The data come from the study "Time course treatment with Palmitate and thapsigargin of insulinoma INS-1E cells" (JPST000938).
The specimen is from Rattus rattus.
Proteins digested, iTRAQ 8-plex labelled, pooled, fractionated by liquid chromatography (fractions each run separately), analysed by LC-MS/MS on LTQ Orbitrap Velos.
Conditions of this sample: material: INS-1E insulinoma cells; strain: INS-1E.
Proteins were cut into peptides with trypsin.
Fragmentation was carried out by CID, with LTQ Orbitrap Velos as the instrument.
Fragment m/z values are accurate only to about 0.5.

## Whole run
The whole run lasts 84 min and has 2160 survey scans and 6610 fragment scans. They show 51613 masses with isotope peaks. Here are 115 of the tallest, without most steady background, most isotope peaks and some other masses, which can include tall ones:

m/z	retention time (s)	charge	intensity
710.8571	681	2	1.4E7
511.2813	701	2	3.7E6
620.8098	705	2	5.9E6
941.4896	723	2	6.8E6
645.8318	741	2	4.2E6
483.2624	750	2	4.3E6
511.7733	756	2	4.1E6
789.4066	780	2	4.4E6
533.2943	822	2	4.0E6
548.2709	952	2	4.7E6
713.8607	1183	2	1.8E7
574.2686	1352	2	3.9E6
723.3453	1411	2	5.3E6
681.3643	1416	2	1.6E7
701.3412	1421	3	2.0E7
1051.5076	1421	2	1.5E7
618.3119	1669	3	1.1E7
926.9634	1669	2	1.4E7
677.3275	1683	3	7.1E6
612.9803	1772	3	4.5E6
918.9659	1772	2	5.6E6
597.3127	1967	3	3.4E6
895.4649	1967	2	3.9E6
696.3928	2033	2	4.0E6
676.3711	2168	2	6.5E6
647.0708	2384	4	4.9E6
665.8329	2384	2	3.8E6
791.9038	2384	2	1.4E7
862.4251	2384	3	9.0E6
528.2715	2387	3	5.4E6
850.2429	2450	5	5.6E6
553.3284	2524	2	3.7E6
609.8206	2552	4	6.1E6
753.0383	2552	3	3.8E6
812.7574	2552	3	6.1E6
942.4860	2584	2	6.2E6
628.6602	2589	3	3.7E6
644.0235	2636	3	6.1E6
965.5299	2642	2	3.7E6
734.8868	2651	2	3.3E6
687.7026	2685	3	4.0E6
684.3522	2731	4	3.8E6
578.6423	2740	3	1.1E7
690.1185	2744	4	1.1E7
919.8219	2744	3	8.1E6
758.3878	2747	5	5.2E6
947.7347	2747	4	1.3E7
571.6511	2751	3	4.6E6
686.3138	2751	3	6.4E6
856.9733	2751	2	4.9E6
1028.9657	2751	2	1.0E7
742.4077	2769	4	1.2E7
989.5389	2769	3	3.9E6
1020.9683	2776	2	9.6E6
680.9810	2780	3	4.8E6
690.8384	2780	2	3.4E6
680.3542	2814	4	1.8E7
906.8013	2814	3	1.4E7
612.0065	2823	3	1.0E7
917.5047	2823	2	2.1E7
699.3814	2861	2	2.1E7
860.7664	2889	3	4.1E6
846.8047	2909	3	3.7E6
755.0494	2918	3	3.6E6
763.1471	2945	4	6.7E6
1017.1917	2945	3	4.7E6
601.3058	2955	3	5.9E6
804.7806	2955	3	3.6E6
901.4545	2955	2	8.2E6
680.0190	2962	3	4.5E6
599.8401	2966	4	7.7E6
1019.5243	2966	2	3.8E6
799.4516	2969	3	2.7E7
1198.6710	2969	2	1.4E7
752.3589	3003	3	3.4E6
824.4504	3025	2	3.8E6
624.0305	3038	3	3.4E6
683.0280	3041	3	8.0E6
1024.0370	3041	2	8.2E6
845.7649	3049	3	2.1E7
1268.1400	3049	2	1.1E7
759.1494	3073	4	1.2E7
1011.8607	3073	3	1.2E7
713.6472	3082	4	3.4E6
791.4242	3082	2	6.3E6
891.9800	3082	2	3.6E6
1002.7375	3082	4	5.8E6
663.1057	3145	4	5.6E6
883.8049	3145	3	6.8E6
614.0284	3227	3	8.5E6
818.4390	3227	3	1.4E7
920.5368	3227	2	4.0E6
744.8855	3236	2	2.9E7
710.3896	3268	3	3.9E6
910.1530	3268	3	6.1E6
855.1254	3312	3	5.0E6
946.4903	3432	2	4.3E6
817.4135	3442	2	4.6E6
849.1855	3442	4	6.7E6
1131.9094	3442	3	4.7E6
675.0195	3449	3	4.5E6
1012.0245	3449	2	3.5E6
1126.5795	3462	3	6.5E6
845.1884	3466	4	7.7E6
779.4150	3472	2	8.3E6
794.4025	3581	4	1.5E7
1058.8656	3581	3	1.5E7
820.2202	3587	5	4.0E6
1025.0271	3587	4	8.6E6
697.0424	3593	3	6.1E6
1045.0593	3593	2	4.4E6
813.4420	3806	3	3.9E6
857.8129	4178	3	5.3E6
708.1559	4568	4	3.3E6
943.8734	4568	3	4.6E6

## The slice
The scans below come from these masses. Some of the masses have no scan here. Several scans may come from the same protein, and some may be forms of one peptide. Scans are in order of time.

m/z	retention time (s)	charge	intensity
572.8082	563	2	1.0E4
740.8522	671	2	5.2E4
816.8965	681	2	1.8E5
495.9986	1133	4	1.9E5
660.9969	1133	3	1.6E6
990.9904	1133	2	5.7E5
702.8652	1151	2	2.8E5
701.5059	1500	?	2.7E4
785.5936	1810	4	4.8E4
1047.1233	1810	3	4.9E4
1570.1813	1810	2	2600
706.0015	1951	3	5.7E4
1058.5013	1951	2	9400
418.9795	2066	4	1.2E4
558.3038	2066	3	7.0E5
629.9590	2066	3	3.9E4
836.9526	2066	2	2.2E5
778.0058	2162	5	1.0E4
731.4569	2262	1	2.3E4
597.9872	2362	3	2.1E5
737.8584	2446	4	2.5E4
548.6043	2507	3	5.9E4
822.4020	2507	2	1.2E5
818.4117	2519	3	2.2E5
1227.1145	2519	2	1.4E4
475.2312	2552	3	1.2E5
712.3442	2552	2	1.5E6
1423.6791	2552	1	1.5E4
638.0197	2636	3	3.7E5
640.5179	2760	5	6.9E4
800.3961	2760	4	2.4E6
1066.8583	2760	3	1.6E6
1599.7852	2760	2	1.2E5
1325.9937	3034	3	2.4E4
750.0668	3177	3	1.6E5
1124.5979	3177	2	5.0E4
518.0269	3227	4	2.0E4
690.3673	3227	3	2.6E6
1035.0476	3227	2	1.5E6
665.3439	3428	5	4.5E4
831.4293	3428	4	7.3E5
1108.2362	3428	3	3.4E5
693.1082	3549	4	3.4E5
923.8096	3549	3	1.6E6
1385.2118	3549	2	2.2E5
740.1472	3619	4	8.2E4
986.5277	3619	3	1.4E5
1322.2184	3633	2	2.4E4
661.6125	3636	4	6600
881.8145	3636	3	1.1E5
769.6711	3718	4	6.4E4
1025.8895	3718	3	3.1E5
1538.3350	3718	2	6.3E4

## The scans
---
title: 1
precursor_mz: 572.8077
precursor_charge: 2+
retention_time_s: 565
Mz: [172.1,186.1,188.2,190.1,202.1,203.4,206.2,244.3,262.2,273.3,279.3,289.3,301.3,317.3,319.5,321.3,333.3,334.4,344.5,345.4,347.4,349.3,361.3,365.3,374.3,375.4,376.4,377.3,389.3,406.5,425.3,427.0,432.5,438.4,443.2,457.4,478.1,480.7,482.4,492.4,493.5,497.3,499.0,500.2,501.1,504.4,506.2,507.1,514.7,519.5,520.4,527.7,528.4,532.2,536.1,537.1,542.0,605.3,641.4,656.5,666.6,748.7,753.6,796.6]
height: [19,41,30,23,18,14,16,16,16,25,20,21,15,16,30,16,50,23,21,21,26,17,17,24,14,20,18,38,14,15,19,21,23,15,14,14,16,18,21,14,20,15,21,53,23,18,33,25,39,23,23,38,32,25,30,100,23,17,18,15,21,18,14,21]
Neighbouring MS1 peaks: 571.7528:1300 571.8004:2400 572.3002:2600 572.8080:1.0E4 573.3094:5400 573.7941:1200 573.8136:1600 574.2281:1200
Best candidate: unassigned

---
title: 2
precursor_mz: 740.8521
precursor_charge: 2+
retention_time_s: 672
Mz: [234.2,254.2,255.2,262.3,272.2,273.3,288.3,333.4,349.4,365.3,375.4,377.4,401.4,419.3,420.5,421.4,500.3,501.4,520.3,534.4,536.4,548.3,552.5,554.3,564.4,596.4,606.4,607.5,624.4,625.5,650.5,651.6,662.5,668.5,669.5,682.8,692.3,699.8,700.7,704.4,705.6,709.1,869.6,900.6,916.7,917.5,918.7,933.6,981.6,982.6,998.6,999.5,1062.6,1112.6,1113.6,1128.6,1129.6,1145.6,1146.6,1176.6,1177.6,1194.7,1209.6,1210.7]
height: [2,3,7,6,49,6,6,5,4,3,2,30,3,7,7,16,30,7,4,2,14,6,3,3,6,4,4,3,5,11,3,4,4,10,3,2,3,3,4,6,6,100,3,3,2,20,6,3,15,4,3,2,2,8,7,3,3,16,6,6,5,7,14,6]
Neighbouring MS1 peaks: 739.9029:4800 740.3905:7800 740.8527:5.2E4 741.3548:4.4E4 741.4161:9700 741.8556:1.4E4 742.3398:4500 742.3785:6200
Best candidate: (itraq8)-NENGM(ox)DVEPR
Reliability: 99%
Protein: Transmembrane protein 237 (Tmem237, A0ABK0L348, Rattus norvegicus)
Fragment assignments:
y2 272.2
y4 500.3
y8 933.6
b1 419.3
b2 548.3
b3 662.5
b6 981.6
b8 1209.6
y2-H2O 254.2
y2-NH3 255.2
a2 520.3
y4+i 501.4
b6+i 982.6
b8+i 1210.7

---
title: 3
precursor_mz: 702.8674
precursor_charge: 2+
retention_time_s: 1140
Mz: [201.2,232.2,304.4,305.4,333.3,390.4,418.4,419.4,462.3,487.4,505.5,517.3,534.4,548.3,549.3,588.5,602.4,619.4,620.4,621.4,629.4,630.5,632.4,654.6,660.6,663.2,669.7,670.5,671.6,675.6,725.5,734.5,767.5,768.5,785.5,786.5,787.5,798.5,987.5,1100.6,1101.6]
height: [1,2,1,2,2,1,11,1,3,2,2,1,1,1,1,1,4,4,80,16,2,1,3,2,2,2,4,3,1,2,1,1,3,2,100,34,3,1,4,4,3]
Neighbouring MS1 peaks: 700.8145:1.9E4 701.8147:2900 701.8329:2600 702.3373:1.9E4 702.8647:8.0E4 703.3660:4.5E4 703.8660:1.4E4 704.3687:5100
Best candidate: (itraq8)-LSDPPEETGR
Reliability: 99%
Protein: COX assembly mitochondrial protein (Cmc2, A0A8I6A307, Rattus norvegicus)
Fragment assignments:
y3 333.3
y4 462.3
y7 785.5
y9 987.5
b1 418.4
b2 505.5
b3 620.4
y7-H2O 767.5
b3-H2O 602.4
a1 390.4
b1+i 419.4
b3+i 621.4
y7+i 786.5

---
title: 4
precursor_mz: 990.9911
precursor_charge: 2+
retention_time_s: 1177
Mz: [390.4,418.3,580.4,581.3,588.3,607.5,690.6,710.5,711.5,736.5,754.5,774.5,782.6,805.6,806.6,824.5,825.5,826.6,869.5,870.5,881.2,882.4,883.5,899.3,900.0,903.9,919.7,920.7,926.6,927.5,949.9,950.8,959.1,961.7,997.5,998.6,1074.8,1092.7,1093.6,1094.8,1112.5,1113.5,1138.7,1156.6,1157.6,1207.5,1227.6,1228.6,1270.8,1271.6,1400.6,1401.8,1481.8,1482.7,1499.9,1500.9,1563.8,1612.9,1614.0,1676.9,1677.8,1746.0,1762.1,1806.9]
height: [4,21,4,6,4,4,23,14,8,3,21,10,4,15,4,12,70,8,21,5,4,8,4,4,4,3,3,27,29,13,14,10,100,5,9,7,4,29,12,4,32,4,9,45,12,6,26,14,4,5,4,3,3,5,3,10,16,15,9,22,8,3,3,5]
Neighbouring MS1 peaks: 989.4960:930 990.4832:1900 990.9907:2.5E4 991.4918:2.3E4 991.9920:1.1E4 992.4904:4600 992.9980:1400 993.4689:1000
Best candidate: (itraq8)-IYEDGDDDM(ox)K(itraq8)R
Reliability: 99%
Protein: Calcyclin-binding protein (Cacybp, Q6AYK6, Rattus norvegicus)
Fragment assignments:
y2 607.5
y3 754.5
y4 869.5
y7 1156.6
y8 1271.6
y9 1400.6
y10 1563.8
y10^2 782.6
b1 418.3
b2 581.3
b3 710.5
b4 825.5
b5 882.4
b6 997.5
b7 1112.5
b8 1227.6
b10 1806.9
y3-H2O 736.5
a1 390.4
b3+i 711.5
b4+i 826.6
y4+i 870.5
b5+i 883.5
b6+i 998.6
b7+i 1113.5
y7+i 1157.6
b8+i 1228.6

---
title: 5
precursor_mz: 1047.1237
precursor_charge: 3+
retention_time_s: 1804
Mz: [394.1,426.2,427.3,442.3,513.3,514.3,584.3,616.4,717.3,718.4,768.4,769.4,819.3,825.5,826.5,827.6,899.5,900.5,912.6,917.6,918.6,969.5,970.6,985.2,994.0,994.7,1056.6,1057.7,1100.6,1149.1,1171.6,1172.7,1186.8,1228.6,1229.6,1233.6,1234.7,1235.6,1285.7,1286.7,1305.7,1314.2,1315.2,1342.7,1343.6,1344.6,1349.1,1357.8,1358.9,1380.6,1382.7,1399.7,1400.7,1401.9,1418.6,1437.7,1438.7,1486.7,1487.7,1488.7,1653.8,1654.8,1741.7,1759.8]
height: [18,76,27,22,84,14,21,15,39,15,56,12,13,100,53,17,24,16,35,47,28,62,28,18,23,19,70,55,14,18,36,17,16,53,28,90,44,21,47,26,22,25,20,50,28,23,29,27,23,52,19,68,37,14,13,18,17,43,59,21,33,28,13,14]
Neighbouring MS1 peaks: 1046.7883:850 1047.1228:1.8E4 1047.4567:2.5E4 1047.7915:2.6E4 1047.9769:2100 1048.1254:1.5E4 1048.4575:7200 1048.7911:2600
Best candidate: (itraq8)-HC(cam)DSINSDFGSESGGGGDSGSGPSASPGPR
Reliability: 99%
Protein: Serine/threonine-protein kinase Nek9 (Nek9, A0A8I6AQL7, Rattus norvegicus)
Fragment assignments:
y4 426.2
y5 513.3
y6 584.3
y8 768.4
y9 825.5
y10 912.6
y11 969.5
y12 1056.6
y13 1171.6
y14 1228.6
y15 1285.7
y16 1342.7
y17 1399.7
y18 1486.7
y21 1759.8
b1 442.3
b3 717.3
b5 917.6
b8 1233.6
b9 1380.6
b10 1437.7
b12 1653.8
b17^2 985.2
b22^2 1186.8
b25^2 1314.2
b26^2 1357.8
y17-NH3 1382.7
b7-H2O 1100.6
b21-H2O^2 1149.1
b14^2 or b5-H2O 899.5
y4+i 427.3
y5+i 514.3
b3+i 718.4
y8+i 769.4
y9+i 826.5
b5+i 918.6
y11+i 970.6
y12+i 1057.7
y13+i 1172.7
y14+i 1229.6
b8+i 1234.7
y15+i 1286.7
y16+i 1343.6
y17+i 1400.7
b10+i 1438.7
b12+i 1654.8

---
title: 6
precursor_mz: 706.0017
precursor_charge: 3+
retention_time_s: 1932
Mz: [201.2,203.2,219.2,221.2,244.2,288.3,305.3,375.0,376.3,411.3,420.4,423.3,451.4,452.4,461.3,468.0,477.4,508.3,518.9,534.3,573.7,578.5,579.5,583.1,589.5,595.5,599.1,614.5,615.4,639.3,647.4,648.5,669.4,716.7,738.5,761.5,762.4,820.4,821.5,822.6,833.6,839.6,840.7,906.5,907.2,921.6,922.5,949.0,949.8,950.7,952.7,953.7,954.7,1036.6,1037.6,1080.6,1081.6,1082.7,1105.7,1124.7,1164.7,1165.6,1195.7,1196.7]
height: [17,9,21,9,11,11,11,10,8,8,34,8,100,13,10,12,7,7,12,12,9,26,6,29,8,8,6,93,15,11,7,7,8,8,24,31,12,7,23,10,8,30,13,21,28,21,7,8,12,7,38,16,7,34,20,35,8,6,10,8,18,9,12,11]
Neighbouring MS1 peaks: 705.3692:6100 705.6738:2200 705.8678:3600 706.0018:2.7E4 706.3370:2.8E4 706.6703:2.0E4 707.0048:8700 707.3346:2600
Best candidate: (itraq8)-DGTC(cam)TLQDC(cam)M(ox)YK(itraq8)
Reliability: 99%
Protein: Elongation factor for RNA polymerase II (Ell, D4A753, Rattus norvegicus)
Fragment assignments:
y1 451.4
y2 614.5
y3 761.5
y4 921.6
y4^2 461.3
y5 1036.6
y5^2 518.9
y6 1164.7
y6^2 583.1
y10^2 820.4
b1 420.4
b2 477.4
b3 578.5
b4 738.5
b5 839.6
b6 952.7
b7 1080.6
b8 1195.7
b11^2 833.6
b5-H2O 821.5
b6-H2O^2 468.0
b8-H2O^2 589.5
b9-H2O^2 669.4
y1+i 452.4
b3+i 579.5
y2+i 615.4
y3+i 762.4
b5-H2O+i 822.6
b5+i 840.7
y4+i 922.5
b6+i 953.7
y5+i 1037.6
b7+i 1081.6
y6+i 1165.6
b8+i 1196.7

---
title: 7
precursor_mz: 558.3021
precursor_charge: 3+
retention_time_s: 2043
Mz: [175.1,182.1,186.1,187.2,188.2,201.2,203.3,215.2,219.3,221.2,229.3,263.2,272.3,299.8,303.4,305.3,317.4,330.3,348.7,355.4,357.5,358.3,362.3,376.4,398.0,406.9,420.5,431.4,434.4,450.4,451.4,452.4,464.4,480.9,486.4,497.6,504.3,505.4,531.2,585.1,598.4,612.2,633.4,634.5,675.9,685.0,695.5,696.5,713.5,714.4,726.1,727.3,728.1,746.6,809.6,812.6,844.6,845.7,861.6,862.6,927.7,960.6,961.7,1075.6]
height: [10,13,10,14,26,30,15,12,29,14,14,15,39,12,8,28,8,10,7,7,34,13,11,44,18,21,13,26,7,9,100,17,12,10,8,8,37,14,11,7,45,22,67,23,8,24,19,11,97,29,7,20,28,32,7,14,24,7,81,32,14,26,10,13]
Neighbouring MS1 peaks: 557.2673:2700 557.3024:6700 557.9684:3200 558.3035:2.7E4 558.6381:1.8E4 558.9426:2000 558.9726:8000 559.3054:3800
Best candidate: (itraq8)-AQELDVDM(ox)K(itraq8)
Reliability: 90%
Protein: NADH dehydrogenase [ubiquinone] iron-sulfur protein 8, mitochondrial (Ndufs8, A0A8I6AL00, Rattus norvegicus)
Fragment assignments:
y1 451.4
y2 598.4
y2^2 299.8
y3 713.5
y3^2 357.5
y4 812.6
y4^2 406.9
y5 927.7
y5^2 464.4
b1 376.4
b2 504.3
b3 633.4
b4 746.6
b5 861.6
b5^2 431.4
b6 960.6
b6^2 480.9
b7 1075.6
b8^2 612.2
y1-NH3 434.4
b2-H2O 486.4
y1+i 452.4
b2+i 505.4
b3+i 634.5
y3+i 714.4
b5+i 862.6
b6+i 961.7

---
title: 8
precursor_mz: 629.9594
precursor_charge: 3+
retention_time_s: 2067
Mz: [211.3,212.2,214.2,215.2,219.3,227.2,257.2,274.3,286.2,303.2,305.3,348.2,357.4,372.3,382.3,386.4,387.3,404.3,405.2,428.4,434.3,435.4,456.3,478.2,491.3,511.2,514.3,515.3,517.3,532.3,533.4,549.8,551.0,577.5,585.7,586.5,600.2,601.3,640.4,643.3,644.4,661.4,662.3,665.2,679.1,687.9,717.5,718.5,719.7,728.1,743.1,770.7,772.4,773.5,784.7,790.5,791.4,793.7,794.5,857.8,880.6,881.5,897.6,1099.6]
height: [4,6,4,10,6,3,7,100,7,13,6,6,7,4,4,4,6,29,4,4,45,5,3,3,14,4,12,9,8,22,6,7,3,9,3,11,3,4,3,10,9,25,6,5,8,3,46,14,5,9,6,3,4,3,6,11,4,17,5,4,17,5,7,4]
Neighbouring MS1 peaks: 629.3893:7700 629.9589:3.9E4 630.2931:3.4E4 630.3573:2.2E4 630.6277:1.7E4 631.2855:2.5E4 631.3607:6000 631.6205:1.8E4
Best candidate: (itraq8)-QVDFGSAAFPC(cam)QPC(cam)
Reliability: 90%
Protein: Laminin subunit gamma-2 (Lamc2, A6ICU7, Rattus norvegicus)
Fragment assignments:
y3 404.3
y5 661.4
b2 532.3
b11^2 743.1
y5-H2O 643.3
y6-H2O 790.5
y3+i 405.2
b2+i 533.4
y5+i 662.3

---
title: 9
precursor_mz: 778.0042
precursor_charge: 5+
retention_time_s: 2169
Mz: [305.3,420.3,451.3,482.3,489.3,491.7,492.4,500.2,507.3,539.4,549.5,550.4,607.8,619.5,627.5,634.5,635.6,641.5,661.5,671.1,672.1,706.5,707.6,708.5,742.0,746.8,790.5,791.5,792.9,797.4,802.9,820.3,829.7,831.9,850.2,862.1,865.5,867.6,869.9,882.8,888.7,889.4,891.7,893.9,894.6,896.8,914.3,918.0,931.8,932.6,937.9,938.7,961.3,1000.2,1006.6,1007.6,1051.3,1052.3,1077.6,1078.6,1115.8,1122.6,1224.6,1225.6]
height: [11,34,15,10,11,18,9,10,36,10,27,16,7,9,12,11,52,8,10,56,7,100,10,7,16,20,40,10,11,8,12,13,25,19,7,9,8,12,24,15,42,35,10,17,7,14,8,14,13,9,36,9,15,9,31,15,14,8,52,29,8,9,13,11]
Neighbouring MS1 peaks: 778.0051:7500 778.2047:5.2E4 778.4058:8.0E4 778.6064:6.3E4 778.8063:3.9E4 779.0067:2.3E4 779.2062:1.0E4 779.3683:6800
Best candidate: (itraq8)-DSPGETDAFGNSEGK(itraq8)EM(ox)VAAGDNK(itraq8)VK(itraq8)
Reliability: 90%
Protein: Glutaminase kidney isoform, mitochondrial (Gls, P13264, Rattus norvegicus)
Fragment assignments:
y1 451.3
y2 550.4
b1 420.3
b2 507.3
b4 661.5
b5 790.5
b7 1006.6
b8 1077.6
b9 1224.6
b10^2 641.5
b15^2 1051.3
b16^2 1115.8
b2-H2O 489.3
b13-H2O^2 797.4
b5+i 791.5
b7+i 1007.6
b8+i 1078.6
b9+i 1225.6

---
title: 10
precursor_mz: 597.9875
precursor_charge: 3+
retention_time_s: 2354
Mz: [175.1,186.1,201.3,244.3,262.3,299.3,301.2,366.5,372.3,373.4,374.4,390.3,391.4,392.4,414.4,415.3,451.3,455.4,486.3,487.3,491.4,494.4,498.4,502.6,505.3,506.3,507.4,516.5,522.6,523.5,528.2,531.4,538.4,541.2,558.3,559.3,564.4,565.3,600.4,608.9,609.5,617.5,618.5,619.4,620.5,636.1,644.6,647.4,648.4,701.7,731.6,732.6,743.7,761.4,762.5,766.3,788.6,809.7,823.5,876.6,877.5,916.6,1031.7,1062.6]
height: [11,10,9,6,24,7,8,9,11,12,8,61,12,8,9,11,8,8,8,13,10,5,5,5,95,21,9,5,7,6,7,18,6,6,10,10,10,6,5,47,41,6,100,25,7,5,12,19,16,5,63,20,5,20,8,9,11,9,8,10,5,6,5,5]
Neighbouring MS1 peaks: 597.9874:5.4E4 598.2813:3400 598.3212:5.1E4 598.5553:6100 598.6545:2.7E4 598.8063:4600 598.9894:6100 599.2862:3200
Best candidate: none found

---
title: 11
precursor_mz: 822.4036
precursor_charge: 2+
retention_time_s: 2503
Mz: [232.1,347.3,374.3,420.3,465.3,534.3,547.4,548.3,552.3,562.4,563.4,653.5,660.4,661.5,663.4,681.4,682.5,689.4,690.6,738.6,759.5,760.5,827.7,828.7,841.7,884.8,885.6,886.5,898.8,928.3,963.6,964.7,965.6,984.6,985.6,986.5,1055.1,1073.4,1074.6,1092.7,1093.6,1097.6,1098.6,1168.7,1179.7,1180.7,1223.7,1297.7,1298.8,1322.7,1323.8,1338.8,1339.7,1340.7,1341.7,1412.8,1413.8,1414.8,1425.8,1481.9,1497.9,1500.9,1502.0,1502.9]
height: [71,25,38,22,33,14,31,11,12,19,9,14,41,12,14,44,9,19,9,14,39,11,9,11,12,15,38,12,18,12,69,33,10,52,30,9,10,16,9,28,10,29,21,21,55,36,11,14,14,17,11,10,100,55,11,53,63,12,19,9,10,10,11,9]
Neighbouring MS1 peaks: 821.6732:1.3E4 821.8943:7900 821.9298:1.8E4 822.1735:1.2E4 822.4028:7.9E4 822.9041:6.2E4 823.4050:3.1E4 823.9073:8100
Best candidate: (itraq8)-C(cam)SEGFVLAEDGR
Reliability: 99%
Protein: Matrilin 2 (Matn2, F1LXS3, Rattus norvegicus)
Fragment assignments:
y2 232.1
y3 347.3
y5 547.4
y6 660.4
y7 759.5
y9 963.6
y10 1092.7
y11 1179.7
b1 465.3
b2 552.3
b3 681.4
b4 738.6
b5 885.6
b6 984.6
b7 1097.6
b8 1168.7
b9 1297.7
b10 1412.8
y10-H2O 1074.6
b3-H2O 663.4
a3 653.5
y5+i 548.3
y6+i 661.5
b3+i 682.5
y7+i 760.5
b5+i 886.5
y9+i 964.7
b6+i 985.6
y10+i 1093.6
b7+i 1098.6
y11+i 1180.7
b9+i 1298.8

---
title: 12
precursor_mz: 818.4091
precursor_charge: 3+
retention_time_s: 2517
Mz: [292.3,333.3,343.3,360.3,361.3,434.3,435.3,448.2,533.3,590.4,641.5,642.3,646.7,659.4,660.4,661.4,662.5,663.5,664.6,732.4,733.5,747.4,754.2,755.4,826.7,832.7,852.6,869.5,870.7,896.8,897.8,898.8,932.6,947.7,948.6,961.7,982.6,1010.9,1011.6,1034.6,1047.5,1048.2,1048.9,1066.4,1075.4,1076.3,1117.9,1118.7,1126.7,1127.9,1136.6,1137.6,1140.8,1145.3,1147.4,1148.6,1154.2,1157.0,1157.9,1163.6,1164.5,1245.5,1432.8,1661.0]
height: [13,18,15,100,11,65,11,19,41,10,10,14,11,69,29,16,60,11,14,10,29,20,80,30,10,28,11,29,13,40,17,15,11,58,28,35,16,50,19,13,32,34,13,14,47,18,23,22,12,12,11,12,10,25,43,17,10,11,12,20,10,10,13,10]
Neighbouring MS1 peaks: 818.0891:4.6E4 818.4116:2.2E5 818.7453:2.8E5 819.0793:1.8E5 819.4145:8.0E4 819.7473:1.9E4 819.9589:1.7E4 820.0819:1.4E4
Best candidate: (itraq8)-EVEAVDSEYQLARPSDANR
Reliability: 99%
Protein: Nardilysin (Nrdc, P47245, Rattus norvegicus)
Fragment assignments:
y3 360.3
y6 659.4
y13^2 754.2
y16^2 896.8
y18^2 1010.9
b1 434.3
b2 533.3
b3 662.5
b4 733.5
b5 832.7
b6 947.7
b7 1034.6
b8 1163.6
b16^2 1047.5
y3-NH3 343.3
y6-NH3 642.3
y8-NH3 869.5
y3+i 361.3
b1+i 435.3
y6+i 660.4
b3+i 663.5
y8-NH3+i 870.7
b6+i 948.6
b8+i 1164.5

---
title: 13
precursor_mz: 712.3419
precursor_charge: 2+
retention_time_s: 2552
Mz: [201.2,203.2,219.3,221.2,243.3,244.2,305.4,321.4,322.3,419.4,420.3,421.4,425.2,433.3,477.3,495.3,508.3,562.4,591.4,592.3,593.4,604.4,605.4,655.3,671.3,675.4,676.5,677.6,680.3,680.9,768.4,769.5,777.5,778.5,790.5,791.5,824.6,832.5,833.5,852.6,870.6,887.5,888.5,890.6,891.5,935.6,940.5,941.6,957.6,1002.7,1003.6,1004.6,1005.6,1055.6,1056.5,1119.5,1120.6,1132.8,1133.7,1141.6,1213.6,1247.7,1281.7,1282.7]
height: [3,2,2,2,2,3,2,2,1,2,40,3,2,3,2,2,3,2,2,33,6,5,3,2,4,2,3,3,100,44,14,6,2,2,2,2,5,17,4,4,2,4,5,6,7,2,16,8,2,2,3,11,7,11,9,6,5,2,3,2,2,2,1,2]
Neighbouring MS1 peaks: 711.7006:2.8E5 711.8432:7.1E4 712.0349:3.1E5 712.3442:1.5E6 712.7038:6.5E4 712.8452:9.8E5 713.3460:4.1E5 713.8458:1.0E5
Best candidate: (itraq8)-DGDLFM(ox)SYR
Reliability: 95%
Protein: Cytosolic purine 5'-nucleotidase (Nt5c2, D3ZMY7, Rattus norvegicus)
Fragment assignments:
y3 425.2
y6 832.5
y8 1004.6
b1 420.3
b3 592.3
b5 852.6
y2-NH3 321.4
a5 824.6
b1+i 421.4
b3+i 593.4
y6+i 833.5
y8+i 1005.6

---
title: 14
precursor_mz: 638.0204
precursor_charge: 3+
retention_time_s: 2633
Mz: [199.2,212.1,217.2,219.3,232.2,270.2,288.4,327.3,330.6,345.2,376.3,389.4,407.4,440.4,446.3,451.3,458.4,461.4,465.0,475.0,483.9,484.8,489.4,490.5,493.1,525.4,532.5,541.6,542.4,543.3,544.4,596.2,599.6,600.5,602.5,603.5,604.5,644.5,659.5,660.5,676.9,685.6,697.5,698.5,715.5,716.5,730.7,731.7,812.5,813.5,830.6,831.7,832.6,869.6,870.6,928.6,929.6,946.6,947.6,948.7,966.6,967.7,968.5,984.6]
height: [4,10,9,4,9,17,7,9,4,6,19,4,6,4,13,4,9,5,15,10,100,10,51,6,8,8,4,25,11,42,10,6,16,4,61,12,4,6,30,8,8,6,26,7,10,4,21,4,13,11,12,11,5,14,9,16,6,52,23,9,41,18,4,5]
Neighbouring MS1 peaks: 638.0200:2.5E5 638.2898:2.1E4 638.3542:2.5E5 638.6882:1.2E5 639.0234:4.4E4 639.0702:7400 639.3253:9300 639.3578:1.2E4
Best candidate: (itraq8)-ALIGATDPGD(-h2o)ATPGTIR
Reliability: 70%
Other contenders: (itraq8)-ALIGAT(-h2o)DPGDATPGTIR - 10%
The peaks do not settle the modification site.
Protein: Nucleoside diphosphate kinase (Nme3, Q99NI1, Rattus norvegicus), if the peptide is right
Fragment assignments under the best match:
y2 288.4
y3 389.4
y4 446.3
y5 543.3
y6 644.5
y7 715.5
y8 812.5
y10 966.6
y10^2 483.9
y11^2 541.6
b1 376.3
b2 489.4
b3 602.5
b4 659.5
b5 730.7
b7 946.6
b10^2 599.6
b12^2 685.6
y2-H2O 270.2
y5-H2O 525.4
y7-H2O 697.5
b7-H2O 928.6
a2 461.4
y9 or b16^2 869.6
b2+i 490.5
y5+i 544.4
b3+i 603.5
b4+i 660.5
y7+i 716.5
b5+i 731.7
b7-H2O+i 929.6
b7+i 947.6
y10+i 967.7

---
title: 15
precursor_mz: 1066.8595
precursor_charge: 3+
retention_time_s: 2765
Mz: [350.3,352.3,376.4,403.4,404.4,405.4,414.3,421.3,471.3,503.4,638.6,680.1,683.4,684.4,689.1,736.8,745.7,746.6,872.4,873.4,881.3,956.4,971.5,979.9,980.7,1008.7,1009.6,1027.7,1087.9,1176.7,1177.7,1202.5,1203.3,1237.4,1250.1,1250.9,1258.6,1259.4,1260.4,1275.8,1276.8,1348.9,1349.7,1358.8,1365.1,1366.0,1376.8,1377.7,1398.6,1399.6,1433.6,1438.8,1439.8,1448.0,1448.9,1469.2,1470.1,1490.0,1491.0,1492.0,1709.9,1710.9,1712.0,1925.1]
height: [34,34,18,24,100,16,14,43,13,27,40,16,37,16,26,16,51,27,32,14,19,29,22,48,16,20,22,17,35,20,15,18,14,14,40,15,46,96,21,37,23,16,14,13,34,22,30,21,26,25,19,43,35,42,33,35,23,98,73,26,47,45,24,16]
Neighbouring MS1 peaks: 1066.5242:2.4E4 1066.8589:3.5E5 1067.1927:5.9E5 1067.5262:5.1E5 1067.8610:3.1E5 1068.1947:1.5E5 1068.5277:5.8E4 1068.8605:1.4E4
Best candidate: (itraq8)-VVGGRENGSDTLPSSPGSGDQTLPDHAPF
Reliability: 90%
Protein: Tumor protein D54 (Tpd52l2, Q6PCT3, Rattus norvegicus)
Fragment assignments:
y4 471.3
y6 683.4
y14 1438.8
y17 1709.9
y27^2 1348.9
y28^2 1398.6
b1 404.4
b2 503.4
b10 1275.8
b10^2 638.6
b11 1376.8
b11^2 689.1
b12 1490.0
b12^2 745.7
b15^2 881.3
b20^2 1087.9
b22^2 1202.5
b23^2 1258.6
b25^2 1365.1
b26^2 1433.6
b27^2 1469.2
b27^3 979.9
y9-NH3 1008.7
b11-H2O 1358.8
a1 376.4
b1+i 405.4
y6+i 684.4
b10+i 1276.8
b11+i 1377.7
y14+i 1439.8
b12+i 1491.0
y17+i 1710.9

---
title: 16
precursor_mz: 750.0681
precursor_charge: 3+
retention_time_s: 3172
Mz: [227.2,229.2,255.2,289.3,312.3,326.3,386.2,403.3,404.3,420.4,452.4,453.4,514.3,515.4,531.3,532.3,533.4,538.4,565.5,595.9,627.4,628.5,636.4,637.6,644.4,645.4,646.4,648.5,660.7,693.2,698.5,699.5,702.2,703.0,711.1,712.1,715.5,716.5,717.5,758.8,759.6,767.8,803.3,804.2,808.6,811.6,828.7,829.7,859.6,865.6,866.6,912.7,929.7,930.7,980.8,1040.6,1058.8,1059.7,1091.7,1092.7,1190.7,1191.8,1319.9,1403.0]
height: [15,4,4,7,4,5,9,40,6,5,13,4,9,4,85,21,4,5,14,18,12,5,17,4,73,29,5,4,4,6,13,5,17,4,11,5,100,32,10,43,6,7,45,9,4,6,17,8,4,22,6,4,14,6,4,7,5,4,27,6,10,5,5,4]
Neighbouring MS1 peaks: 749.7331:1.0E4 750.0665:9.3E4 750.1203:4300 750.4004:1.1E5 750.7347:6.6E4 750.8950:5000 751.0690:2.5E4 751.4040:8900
Best candidate: (itraq8)-FIADGGPEVETIALQNNR
Reliability: 99%
Protein: SURP and G-patch domain-containing protein 1 (Sugp1, Q68FU8, Rattus norvegicus)
Fragment assignments:
y2 289.3
y3 403.3
y4 531.3
y5 644.4
y6 715.5
y7 828.7
y8 929.7
y9 1058.8
b1 452.4
b2 565.5
b3 636.4
b5 808.6
b6 865.6
b8 1091.7
b9 1190.7
b9^2 595.9
b10 1319.9
b11^2 711.1
b13^2 803.3
b14^2 859.6
b16^2 980.8
y3-NH3 386.2
y4-NH3 514.3
y5-NH3 627.4
y6-NH3 698.5
y7-NH3 811.6
y8-NH3 912.7
y9-H2O 1040.6
b11-H2O^2 702.2
b12-H2O^2 758.8
y3+i 404.3
b1+i 453.4
y4+i 532.3
y5-NH3+i 628.5
y5+i 645.4
y6-NH3+i 699.5
y6+i 716.5
y7+i 829.7
b6+i 866.6
y8+i 930.7
y9+i 1059.7
b8+i 1092.7
b9+i 1191.8

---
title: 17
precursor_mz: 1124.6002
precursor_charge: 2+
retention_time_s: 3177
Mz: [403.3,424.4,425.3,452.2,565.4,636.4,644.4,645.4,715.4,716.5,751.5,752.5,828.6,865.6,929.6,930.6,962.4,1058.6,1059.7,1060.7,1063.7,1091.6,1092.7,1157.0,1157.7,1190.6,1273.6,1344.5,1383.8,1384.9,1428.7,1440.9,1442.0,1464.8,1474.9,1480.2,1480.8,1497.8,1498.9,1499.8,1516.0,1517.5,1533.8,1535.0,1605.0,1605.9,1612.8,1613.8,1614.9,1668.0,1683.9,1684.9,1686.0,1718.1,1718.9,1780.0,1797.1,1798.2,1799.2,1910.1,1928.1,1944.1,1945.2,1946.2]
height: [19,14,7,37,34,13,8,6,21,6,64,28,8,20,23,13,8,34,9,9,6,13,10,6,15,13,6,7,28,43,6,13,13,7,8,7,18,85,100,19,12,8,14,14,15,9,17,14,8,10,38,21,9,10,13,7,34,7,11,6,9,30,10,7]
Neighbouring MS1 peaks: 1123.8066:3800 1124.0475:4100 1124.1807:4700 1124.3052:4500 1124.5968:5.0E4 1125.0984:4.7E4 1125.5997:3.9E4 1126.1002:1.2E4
The same neutral mass as scan 16, at another charge and at about the same time. The peaks in common include scan 16's b8, b9, y3, y5, y6, y7, y8 and y9.
Best candidate: (itraq8)-FIADGGPEVETIALQNNR
Reliability: 99%
Protein: SURP and G-patch domain-containing protein 1 (Sugp1, Q68FU8, Rattus norvegicus)
Fragment assignments:
y3 403.3
y5 644.4
y6 715.4
y7 828.6
y8 929.6
y9 1058.6
y10 1157.7
y12 1383.8
y13 1440.9
y14 1497.8
y15 1612.8
y16 1683.9
y17 1797.1
b1 452.2
b2 565.4
b3 636.4
b4 751.5
b6 865.6
b8 1091.6
b9 1190.6
b12 1533.8
b13 1605.0
b14 1718.1
y14-NH3 1480.8
y17-NH3 1780.0
b12-H2O 1516.0
a1 424.4
a8 1063.7
y6+i 716.5
b4+i 752.5
y8+i 930.6
y9+i 1059.7
b8+i 1092.7
y13+i 1442.0
b13+i 1605.9
y15+i 1613.8
y16+i 1684.9
b14+i 1718.9
y17+i 1798.2

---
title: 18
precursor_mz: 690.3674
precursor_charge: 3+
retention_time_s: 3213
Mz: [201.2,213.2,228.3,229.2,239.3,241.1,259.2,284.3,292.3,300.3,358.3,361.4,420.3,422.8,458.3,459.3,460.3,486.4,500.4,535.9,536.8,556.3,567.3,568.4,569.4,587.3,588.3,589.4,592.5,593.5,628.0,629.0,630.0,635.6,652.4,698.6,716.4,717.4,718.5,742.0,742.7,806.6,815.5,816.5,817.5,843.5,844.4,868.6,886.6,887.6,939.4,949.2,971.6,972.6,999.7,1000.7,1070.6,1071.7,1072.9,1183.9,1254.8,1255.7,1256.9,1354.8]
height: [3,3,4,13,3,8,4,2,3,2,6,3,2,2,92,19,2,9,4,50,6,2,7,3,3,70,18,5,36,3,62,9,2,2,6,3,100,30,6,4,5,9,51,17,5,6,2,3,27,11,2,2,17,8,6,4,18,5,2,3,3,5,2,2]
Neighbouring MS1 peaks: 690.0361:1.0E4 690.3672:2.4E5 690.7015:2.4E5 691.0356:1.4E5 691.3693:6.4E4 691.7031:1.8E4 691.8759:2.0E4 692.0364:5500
Best candidate: (itraq8)-DM(ox)LYQVLAVEEPSVR
Reliability: 99%
Protein: Sepiapterin reductase (Spr, P18297, Rattus norvegicus)
Fragment assignments:
y3 361.4
y4 458.3
y5 587.3
y6 716.4
y7 815.5
y8 886.6
y9 999.7
y9^2 500.4
b1 420.3
b2 567.3
b4 843.5
b5 971.6
b5^2 486.4
b6 1070.6
b6^2 535.9
b7^2 592.5
b8 1254.8
b8^2 628.0
b10^2 742.0
b11^2 806.6
y5-H2O 569.4
a3 652.4
y4+i 459.3
b2+i 568.4
y5+i 588.3
y6+i 717.4
y7+i 816.5
b4+i 844.4
y8+i 887.6
b5+i 972.6
y9+i 1000.7
b6+i 1071.7

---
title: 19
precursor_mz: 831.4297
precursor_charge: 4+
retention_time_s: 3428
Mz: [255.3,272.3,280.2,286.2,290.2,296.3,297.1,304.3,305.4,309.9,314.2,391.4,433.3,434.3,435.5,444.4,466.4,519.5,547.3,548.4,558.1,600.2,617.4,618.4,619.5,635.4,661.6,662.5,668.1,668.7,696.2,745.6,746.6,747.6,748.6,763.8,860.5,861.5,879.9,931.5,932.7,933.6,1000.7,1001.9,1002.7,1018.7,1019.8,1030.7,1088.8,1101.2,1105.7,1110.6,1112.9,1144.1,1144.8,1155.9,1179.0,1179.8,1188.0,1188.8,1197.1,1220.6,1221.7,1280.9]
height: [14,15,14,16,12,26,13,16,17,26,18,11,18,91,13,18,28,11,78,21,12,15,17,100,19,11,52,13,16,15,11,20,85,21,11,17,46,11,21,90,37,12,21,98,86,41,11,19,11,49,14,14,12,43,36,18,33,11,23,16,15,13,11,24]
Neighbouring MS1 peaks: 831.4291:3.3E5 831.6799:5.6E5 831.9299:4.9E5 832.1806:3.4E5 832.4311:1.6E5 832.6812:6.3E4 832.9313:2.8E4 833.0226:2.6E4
Best candidate: (itraq8)-ELAQNASSDTPM(ox)DPVTFIQTLPSDLRR
Reliability: 99%
Protein: E3 ubiquitin-protein ligase HUWE1 (Huwe1, P51593, Rattus norvegicus)
Fragment assignments:
y3 444.4
y4^2 280.2
y17^2 1001.9
b1 434.3
b2 547.3
b3 618.4
b4 746.6
b5 860.5
b6 931.5
b7 1018.7
b8 1105.7
b9 1220.6
y2-NH3 314.2
b18-H2O^2 1110.6
a2 519.5
b1+i 435.5
b2+i 548.4
b3+i 619.5
b4+i 747.6
b5+i 861.5
b6+i 932.7
b7+i 1019.8
b9+i 1221.7

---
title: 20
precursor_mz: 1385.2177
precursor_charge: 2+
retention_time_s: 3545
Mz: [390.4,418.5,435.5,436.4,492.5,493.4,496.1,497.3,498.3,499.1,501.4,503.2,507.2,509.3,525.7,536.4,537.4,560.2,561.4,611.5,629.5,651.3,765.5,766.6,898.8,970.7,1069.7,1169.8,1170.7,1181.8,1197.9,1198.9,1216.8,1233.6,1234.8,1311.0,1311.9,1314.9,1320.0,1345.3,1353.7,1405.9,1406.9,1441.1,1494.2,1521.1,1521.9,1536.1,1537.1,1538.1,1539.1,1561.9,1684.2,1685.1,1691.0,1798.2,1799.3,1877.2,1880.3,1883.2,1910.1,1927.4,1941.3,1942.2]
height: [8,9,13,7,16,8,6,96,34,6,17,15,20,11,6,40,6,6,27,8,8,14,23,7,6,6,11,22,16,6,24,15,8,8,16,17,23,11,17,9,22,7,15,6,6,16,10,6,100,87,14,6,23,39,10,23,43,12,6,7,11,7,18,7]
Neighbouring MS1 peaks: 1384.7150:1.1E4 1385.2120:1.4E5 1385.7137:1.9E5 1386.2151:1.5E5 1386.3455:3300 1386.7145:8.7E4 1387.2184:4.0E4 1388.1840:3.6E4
Best candidate: (ac)-M(ox)EANGLGLQNFPELK(itraq8)NDTFLR
Reliability: 99%
Protein: Uroporphyrinogen decarboxylase (Urod, A0A9K3Y7K6, Rattus norvegicus)
Fragment assignments:
y3 435.5
y4 536.4
y5 651.3
y6 765.5
y7 1197.9
y8 1311.0
y10 1537.1
y11 1684.2
y12 1798.2
b3 390.4
b5 561.4
b11 1233.6
y3-NH3 418.5
y18-H2O^2 1181.8
b10-NH3 1069.7
b11-NH3 1216.8
y4+i 537.4
y6+i 766.6
y7+i 1198.9
y10+i 1538.1

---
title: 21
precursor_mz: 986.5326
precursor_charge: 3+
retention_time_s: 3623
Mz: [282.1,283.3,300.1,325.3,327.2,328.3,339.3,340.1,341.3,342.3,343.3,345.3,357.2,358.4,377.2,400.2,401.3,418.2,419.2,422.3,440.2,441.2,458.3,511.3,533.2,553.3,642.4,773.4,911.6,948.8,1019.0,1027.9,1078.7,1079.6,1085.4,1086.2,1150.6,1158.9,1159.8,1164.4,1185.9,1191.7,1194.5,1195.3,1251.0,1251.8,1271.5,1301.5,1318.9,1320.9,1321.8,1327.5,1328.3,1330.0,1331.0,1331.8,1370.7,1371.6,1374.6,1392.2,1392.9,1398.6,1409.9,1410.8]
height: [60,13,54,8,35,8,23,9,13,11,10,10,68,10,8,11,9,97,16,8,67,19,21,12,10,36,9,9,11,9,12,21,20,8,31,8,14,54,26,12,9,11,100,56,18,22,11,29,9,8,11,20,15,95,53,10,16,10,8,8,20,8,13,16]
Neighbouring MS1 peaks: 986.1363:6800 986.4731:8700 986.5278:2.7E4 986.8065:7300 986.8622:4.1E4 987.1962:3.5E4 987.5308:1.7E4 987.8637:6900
Best candidate: (ac)-ASVGTLAFDEYGRPFLIIK(itraq8)DQDR
Reliability: 90%
Protein: T-complex protein 1 subunit epsilon (Cct5, Q68FQ0, Rattus norvegicus)
Fragment assignments:
y3 418.2
y4 533.2
y6 1078.7
y7 1191.7
y14^2 1027.9
y15^2 1085.4
y16^2 1158.9
y17^2 1194.5
y18^2 1251.0
y19^2 1301.5
y20^2 1330.0
b3 300.1
b4 357.2
b5 458.3
b7 642.4
b22^2 1392.2
y3-H2O 400.2
y20-H2O^2 1320.9
b3-H2O 282.1
b5-H2O 440.2
b6-H2O 553.3
b4+i 358.4
y3+i 419.2
b5-H2O+i 441.2
y6+i 1079.6

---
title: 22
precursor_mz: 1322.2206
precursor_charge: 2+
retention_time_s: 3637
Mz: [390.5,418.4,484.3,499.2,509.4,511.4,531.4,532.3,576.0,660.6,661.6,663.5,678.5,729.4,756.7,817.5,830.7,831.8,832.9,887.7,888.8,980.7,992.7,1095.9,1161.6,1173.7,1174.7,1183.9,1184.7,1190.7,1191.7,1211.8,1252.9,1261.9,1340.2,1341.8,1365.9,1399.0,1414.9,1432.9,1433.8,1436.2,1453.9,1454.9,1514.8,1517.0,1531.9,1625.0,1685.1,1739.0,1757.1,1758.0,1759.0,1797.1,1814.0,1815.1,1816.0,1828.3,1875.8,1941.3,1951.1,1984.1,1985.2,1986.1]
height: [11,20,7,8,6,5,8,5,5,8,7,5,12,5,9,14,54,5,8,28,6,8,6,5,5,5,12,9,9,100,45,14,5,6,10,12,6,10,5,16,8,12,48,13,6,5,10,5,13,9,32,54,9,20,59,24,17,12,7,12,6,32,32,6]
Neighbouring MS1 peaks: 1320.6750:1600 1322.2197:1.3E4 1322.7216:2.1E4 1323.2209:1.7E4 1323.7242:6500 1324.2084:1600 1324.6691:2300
Best candidate: (itraq8)-ILEGLGPQVELPLYNQPSDTR
Reliability: 99%
Protein: Nuclear receptor co-repressor 2 (Ncor2, A0A0G2JU91, Rattus norvegicus)
Fragment assignments:
y7 817.5
y8 980.7
y10 1190.7
y12 1432.9
y13 1531.9
y15 1757.1
y16 1814.0
y18 1984.1
y18^2 992.7
b1 418.4
b2 531.4
b3 660.6
b6 887.7
b9 1211.8
b11 1453.9
b15 1941.3
y10-NH3 1173.7
y12-H2O 1414.9
y13-NH3 1514.8
y15-H2O 1739.0
b8-NH3 1095.9
a1 390.5
a9 1183.9
b5 or y14^2 830.7
b6+i 888.8
y10+i 1191.7
y12+i 1433.8
b11+i 1454.9
y16+i 1815.1
y18+i 1985.2

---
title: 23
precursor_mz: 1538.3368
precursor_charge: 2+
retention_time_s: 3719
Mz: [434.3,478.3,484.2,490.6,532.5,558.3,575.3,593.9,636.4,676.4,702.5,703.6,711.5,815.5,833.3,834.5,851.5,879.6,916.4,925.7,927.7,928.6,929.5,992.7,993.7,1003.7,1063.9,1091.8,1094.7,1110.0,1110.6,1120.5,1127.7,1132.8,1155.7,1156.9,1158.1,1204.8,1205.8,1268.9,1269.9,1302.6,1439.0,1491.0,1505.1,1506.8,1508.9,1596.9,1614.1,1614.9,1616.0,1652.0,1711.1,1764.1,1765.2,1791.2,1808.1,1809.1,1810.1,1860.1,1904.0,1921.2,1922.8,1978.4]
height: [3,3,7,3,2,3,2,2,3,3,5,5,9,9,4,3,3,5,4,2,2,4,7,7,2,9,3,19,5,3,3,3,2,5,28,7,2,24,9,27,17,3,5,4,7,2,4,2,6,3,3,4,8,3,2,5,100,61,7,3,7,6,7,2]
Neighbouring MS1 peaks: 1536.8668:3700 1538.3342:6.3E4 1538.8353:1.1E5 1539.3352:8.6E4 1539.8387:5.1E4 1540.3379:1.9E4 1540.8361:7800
Best candidate: (itraq8)-EGM(ox)QLIYLPPSPLLAESTTPITDIR
Reliability: 90%
Protein: Nardilysin (Nrdc, P47245, Rattus norvegicus)
Fragment assignments:
y7 815.5
y9 1003.7
y10 1132.8
y15 1614.1
y16 1711.1
y17 1808.1
y18 1921.2
b1 434.3
b5 879.6
b6 992.7
b7 1155.7
b8 1268.9
y17-NH3 1791.2
a7 1127.7
b6+i 993.7
b7+i 1156.9
b8+i 1269.9
y15+i 1614.9
y17+i 1809.1

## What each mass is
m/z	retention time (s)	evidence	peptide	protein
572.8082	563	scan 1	no label	-
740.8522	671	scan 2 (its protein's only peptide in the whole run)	(itraq8)-NENGM(ox)DVEPR	Tmem237 (rests on one peptide)
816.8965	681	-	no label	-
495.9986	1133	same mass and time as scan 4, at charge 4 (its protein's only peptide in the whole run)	(itraq8)-IYEDGDDDM(ox)K(itraq8)R	Cacybp (rests on one peptide)
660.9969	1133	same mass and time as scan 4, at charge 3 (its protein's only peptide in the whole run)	(itraq8)-IYEDGDDDM(ox)K(itraq8)R	Cacybp (rests on one peptide)
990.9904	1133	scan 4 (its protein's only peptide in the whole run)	(itraq8)-IYEDGDDDM(ox)K(itraq8)R	Cacybp (rests on one peptide)
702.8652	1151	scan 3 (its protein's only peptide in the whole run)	(itraq8)-LSDPPEETGR	Cmc2 (rests on one peptide)
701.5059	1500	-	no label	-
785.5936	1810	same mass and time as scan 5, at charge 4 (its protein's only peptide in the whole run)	(itraq8)-HC(cam)DSINSDFGSESGGGGDSGSGPSASPGPR	Nek9 (rests on one peptide)
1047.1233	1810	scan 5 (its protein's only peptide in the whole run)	(itraq8)-HC(cam)DSINSDFGSESGGGGDSGSGPSASPGPR	Nek9 (rests on one peptide)
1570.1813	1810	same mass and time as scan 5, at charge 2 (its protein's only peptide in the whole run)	(itraq8)-HC(cam)DSINSDFGSESGGGGDSGSGPSASPGPR	Nek9 (rests on one peptide)
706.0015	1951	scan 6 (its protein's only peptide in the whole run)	(itraq8)-DGTC(cam)TLQDC(cam)M(ox)YK(itraq8)	Ell (rests on one peptide)
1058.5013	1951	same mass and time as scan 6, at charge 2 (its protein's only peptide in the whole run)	(itraq8)-DGTC(cam)TLQDC(cam)M(ox)YK(itraq8)	Ell (rests on one peptide)
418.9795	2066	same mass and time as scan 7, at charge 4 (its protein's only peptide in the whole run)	(itraq8)-AQELDVDM(ox)K(itraq8)	Ndufs8 (rests on one peptide)
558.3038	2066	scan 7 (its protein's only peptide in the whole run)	(itraq8)-AQELDVDM(ox)K(itraq8)	Ndufs8 (rests on one peptide)
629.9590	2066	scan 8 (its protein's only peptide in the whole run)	(itraq8)-QVDFGSAAFPC(cam)QPC(cam)	Lamc2 (rests on one peptide)
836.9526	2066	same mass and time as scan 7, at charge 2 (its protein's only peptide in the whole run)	(itraq8)-AQELDVDM(ox)K(itraq8)	Ndufs8 (rests on one peptide)
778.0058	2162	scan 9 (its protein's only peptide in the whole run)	(itraq8)-DSPGETDAFGNSEGK(itraq8)EM(ox)VAAGDNK(itraq8)VK(itraq8)	Gls (rests on one peptide)
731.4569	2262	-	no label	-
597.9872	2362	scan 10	no label	-
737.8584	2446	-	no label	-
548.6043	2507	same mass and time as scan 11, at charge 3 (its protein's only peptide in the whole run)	(itraq8)-C(cam)SEGFVLAEDGR	Matn2 (rests on one peptide)
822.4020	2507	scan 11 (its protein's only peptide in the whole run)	(itraq8)-C(cam)SEGFVLAEDGR	Matn2 (rests on one peptide)
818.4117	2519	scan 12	(itraq8)-EVEAVDSEYQLARPSDANR	Nrdc
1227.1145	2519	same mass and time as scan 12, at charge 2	(itraq8)-EVEAVDSEYQLARPSDANR	Nrdc
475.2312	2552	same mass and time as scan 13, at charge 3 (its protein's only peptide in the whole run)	(itraq8)-DGDLFM(ox)SYR	Nt5c2 (rests on one peptide)
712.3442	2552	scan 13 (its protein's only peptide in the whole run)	(itraq8)-DGDLFM(ox)SYR	Nt5c2 (rests on one peptide)
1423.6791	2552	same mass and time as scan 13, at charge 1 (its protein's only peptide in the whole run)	(itraq8)-DGDLFM(ox)SYR	Nt5c2 (rests on one peptide)
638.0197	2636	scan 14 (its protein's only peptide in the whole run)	(itraq8)-ALIGATDPGD(-h2o)ATPGTIR (uncertain)	Nme3, if the peptide is right (rests on one peptide)
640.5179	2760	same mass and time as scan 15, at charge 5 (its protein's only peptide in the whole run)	(itraq8)-VVGGRENGSDTLPSSPGSGDQTLPDHAPF	Tpd52l2 (rests on one peptide)
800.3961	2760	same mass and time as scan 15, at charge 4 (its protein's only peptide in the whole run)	(itraq8)-VVGGRENGSDTLPSSPGSGDQTLPDHAPF	Tpd52l2 (rests on one peptide)
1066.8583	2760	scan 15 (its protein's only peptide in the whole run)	(itraq8)-VVGGRENGSDTLPSSPGSGDQTLPDHAPF	Tpd52l2 (rests on one peptide)
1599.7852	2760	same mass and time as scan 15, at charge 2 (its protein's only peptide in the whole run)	(itraq8)-VVGGRENGSDTLPSSPGSGDQTLPDHAPF	Tpd52l2 (rests on one peptide)
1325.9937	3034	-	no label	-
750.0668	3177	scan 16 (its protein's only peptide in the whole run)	(itraq8)-FIADGGPEVETIALQNNR	Sugp1 (rests on one peptide)
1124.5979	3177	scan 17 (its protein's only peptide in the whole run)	(itraq8)-FIADGGPEVETIALQNNR	Sugp1 (rests on one peptide)
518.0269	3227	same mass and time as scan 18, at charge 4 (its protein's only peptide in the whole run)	(itraq8)-DM(ox)LYQVLAVEEPSVR	Spr (rests on one peptide)
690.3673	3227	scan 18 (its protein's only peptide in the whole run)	(itraq8)-DM(ox)LYQVLAVEEPSVR	Spr (rests on one peptide)
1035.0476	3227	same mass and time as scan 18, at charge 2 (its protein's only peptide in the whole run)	(itraq8)-DM(ox)LYQVLAVEEPSVR	Spr (rests on one peptide)
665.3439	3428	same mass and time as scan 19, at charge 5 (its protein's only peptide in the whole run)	(itraq8)-ELAQNASSDTPM(ox)DPVTFIQTLPSDLRR	Huwe1 (rests on one peptide)
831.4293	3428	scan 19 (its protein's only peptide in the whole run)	(itraq8)-ELAQNASSDTPM(ox)DPVTFIQTLPSDLRR	Huwe1 (rests on one peptide)
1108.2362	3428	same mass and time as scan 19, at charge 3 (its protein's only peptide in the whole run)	(itraq8)-ELAQNASSDTPM(ox)DPVTFIQTLPSDLRR	Huwe1 (rests on one peptide)
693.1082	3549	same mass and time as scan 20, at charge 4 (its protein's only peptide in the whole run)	(ac)-M(ox)EANGLGLQNFPELK(itraq8)NDTFLR	Urod (rests on one peptide)
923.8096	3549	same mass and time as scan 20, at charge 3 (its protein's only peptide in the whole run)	(ac)-M(ox)EANGLGLQNFPELK(itraq8)NDTFLR	Urod (rests on one peptide)
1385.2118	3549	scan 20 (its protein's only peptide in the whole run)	(ac)-M(ox)EANGLGLQNFPELK(itraq8)NDTFLR	Urod (rests on one peptide)
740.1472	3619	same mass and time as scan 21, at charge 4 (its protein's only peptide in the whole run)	(ac)-ASVGTLAFDEYGRPFLIIK(itraq8)DQDR	Cct5 (rests on one peptide)
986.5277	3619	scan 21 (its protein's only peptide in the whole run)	(ac)-ASVGTLAFDEYGRPFLIIK(itraq8)DQDR	Cct5 (rests on one peptide)
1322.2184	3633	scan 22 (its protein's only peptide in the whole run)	(itraq8)-ILEGLGPQVELPLYNQPSDTR	Ncor2 (rests on one peptide)
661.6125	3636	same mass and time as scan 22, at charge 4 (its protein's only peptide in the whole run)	(itraq8)-ILEGLGPQVELPLYNQPSDTR	Ncor2 (rests on one peptide)
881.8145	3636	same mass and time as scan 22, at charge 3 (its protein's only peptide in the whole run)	(itraq8)-ILEGLGPQVELPLYNQPSDTR	Ncor2 (rests on one peptide)
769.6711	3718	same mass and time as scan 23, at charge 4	(itraq8)-EGM(ox)QLIYLPPSPLLAESTTPITDIR	Nrdc
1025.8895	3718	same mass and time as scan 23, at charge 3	(itraq8)-EGM(ox)QLIYLPPSPLLAESTTPITDIR	Nrdc
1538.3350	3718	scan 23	(itraq8)-EGM(ox)QLIYLPPSPLLAESTTPITDIR	Nrdc

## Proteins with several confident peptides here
- Scans 12 and 23: 2 peptides of Nardilysin (Nrdc, P47245, Rattus norvegicus). These scans cover residues 318-336 and 1121-1145 of its 1161 residues.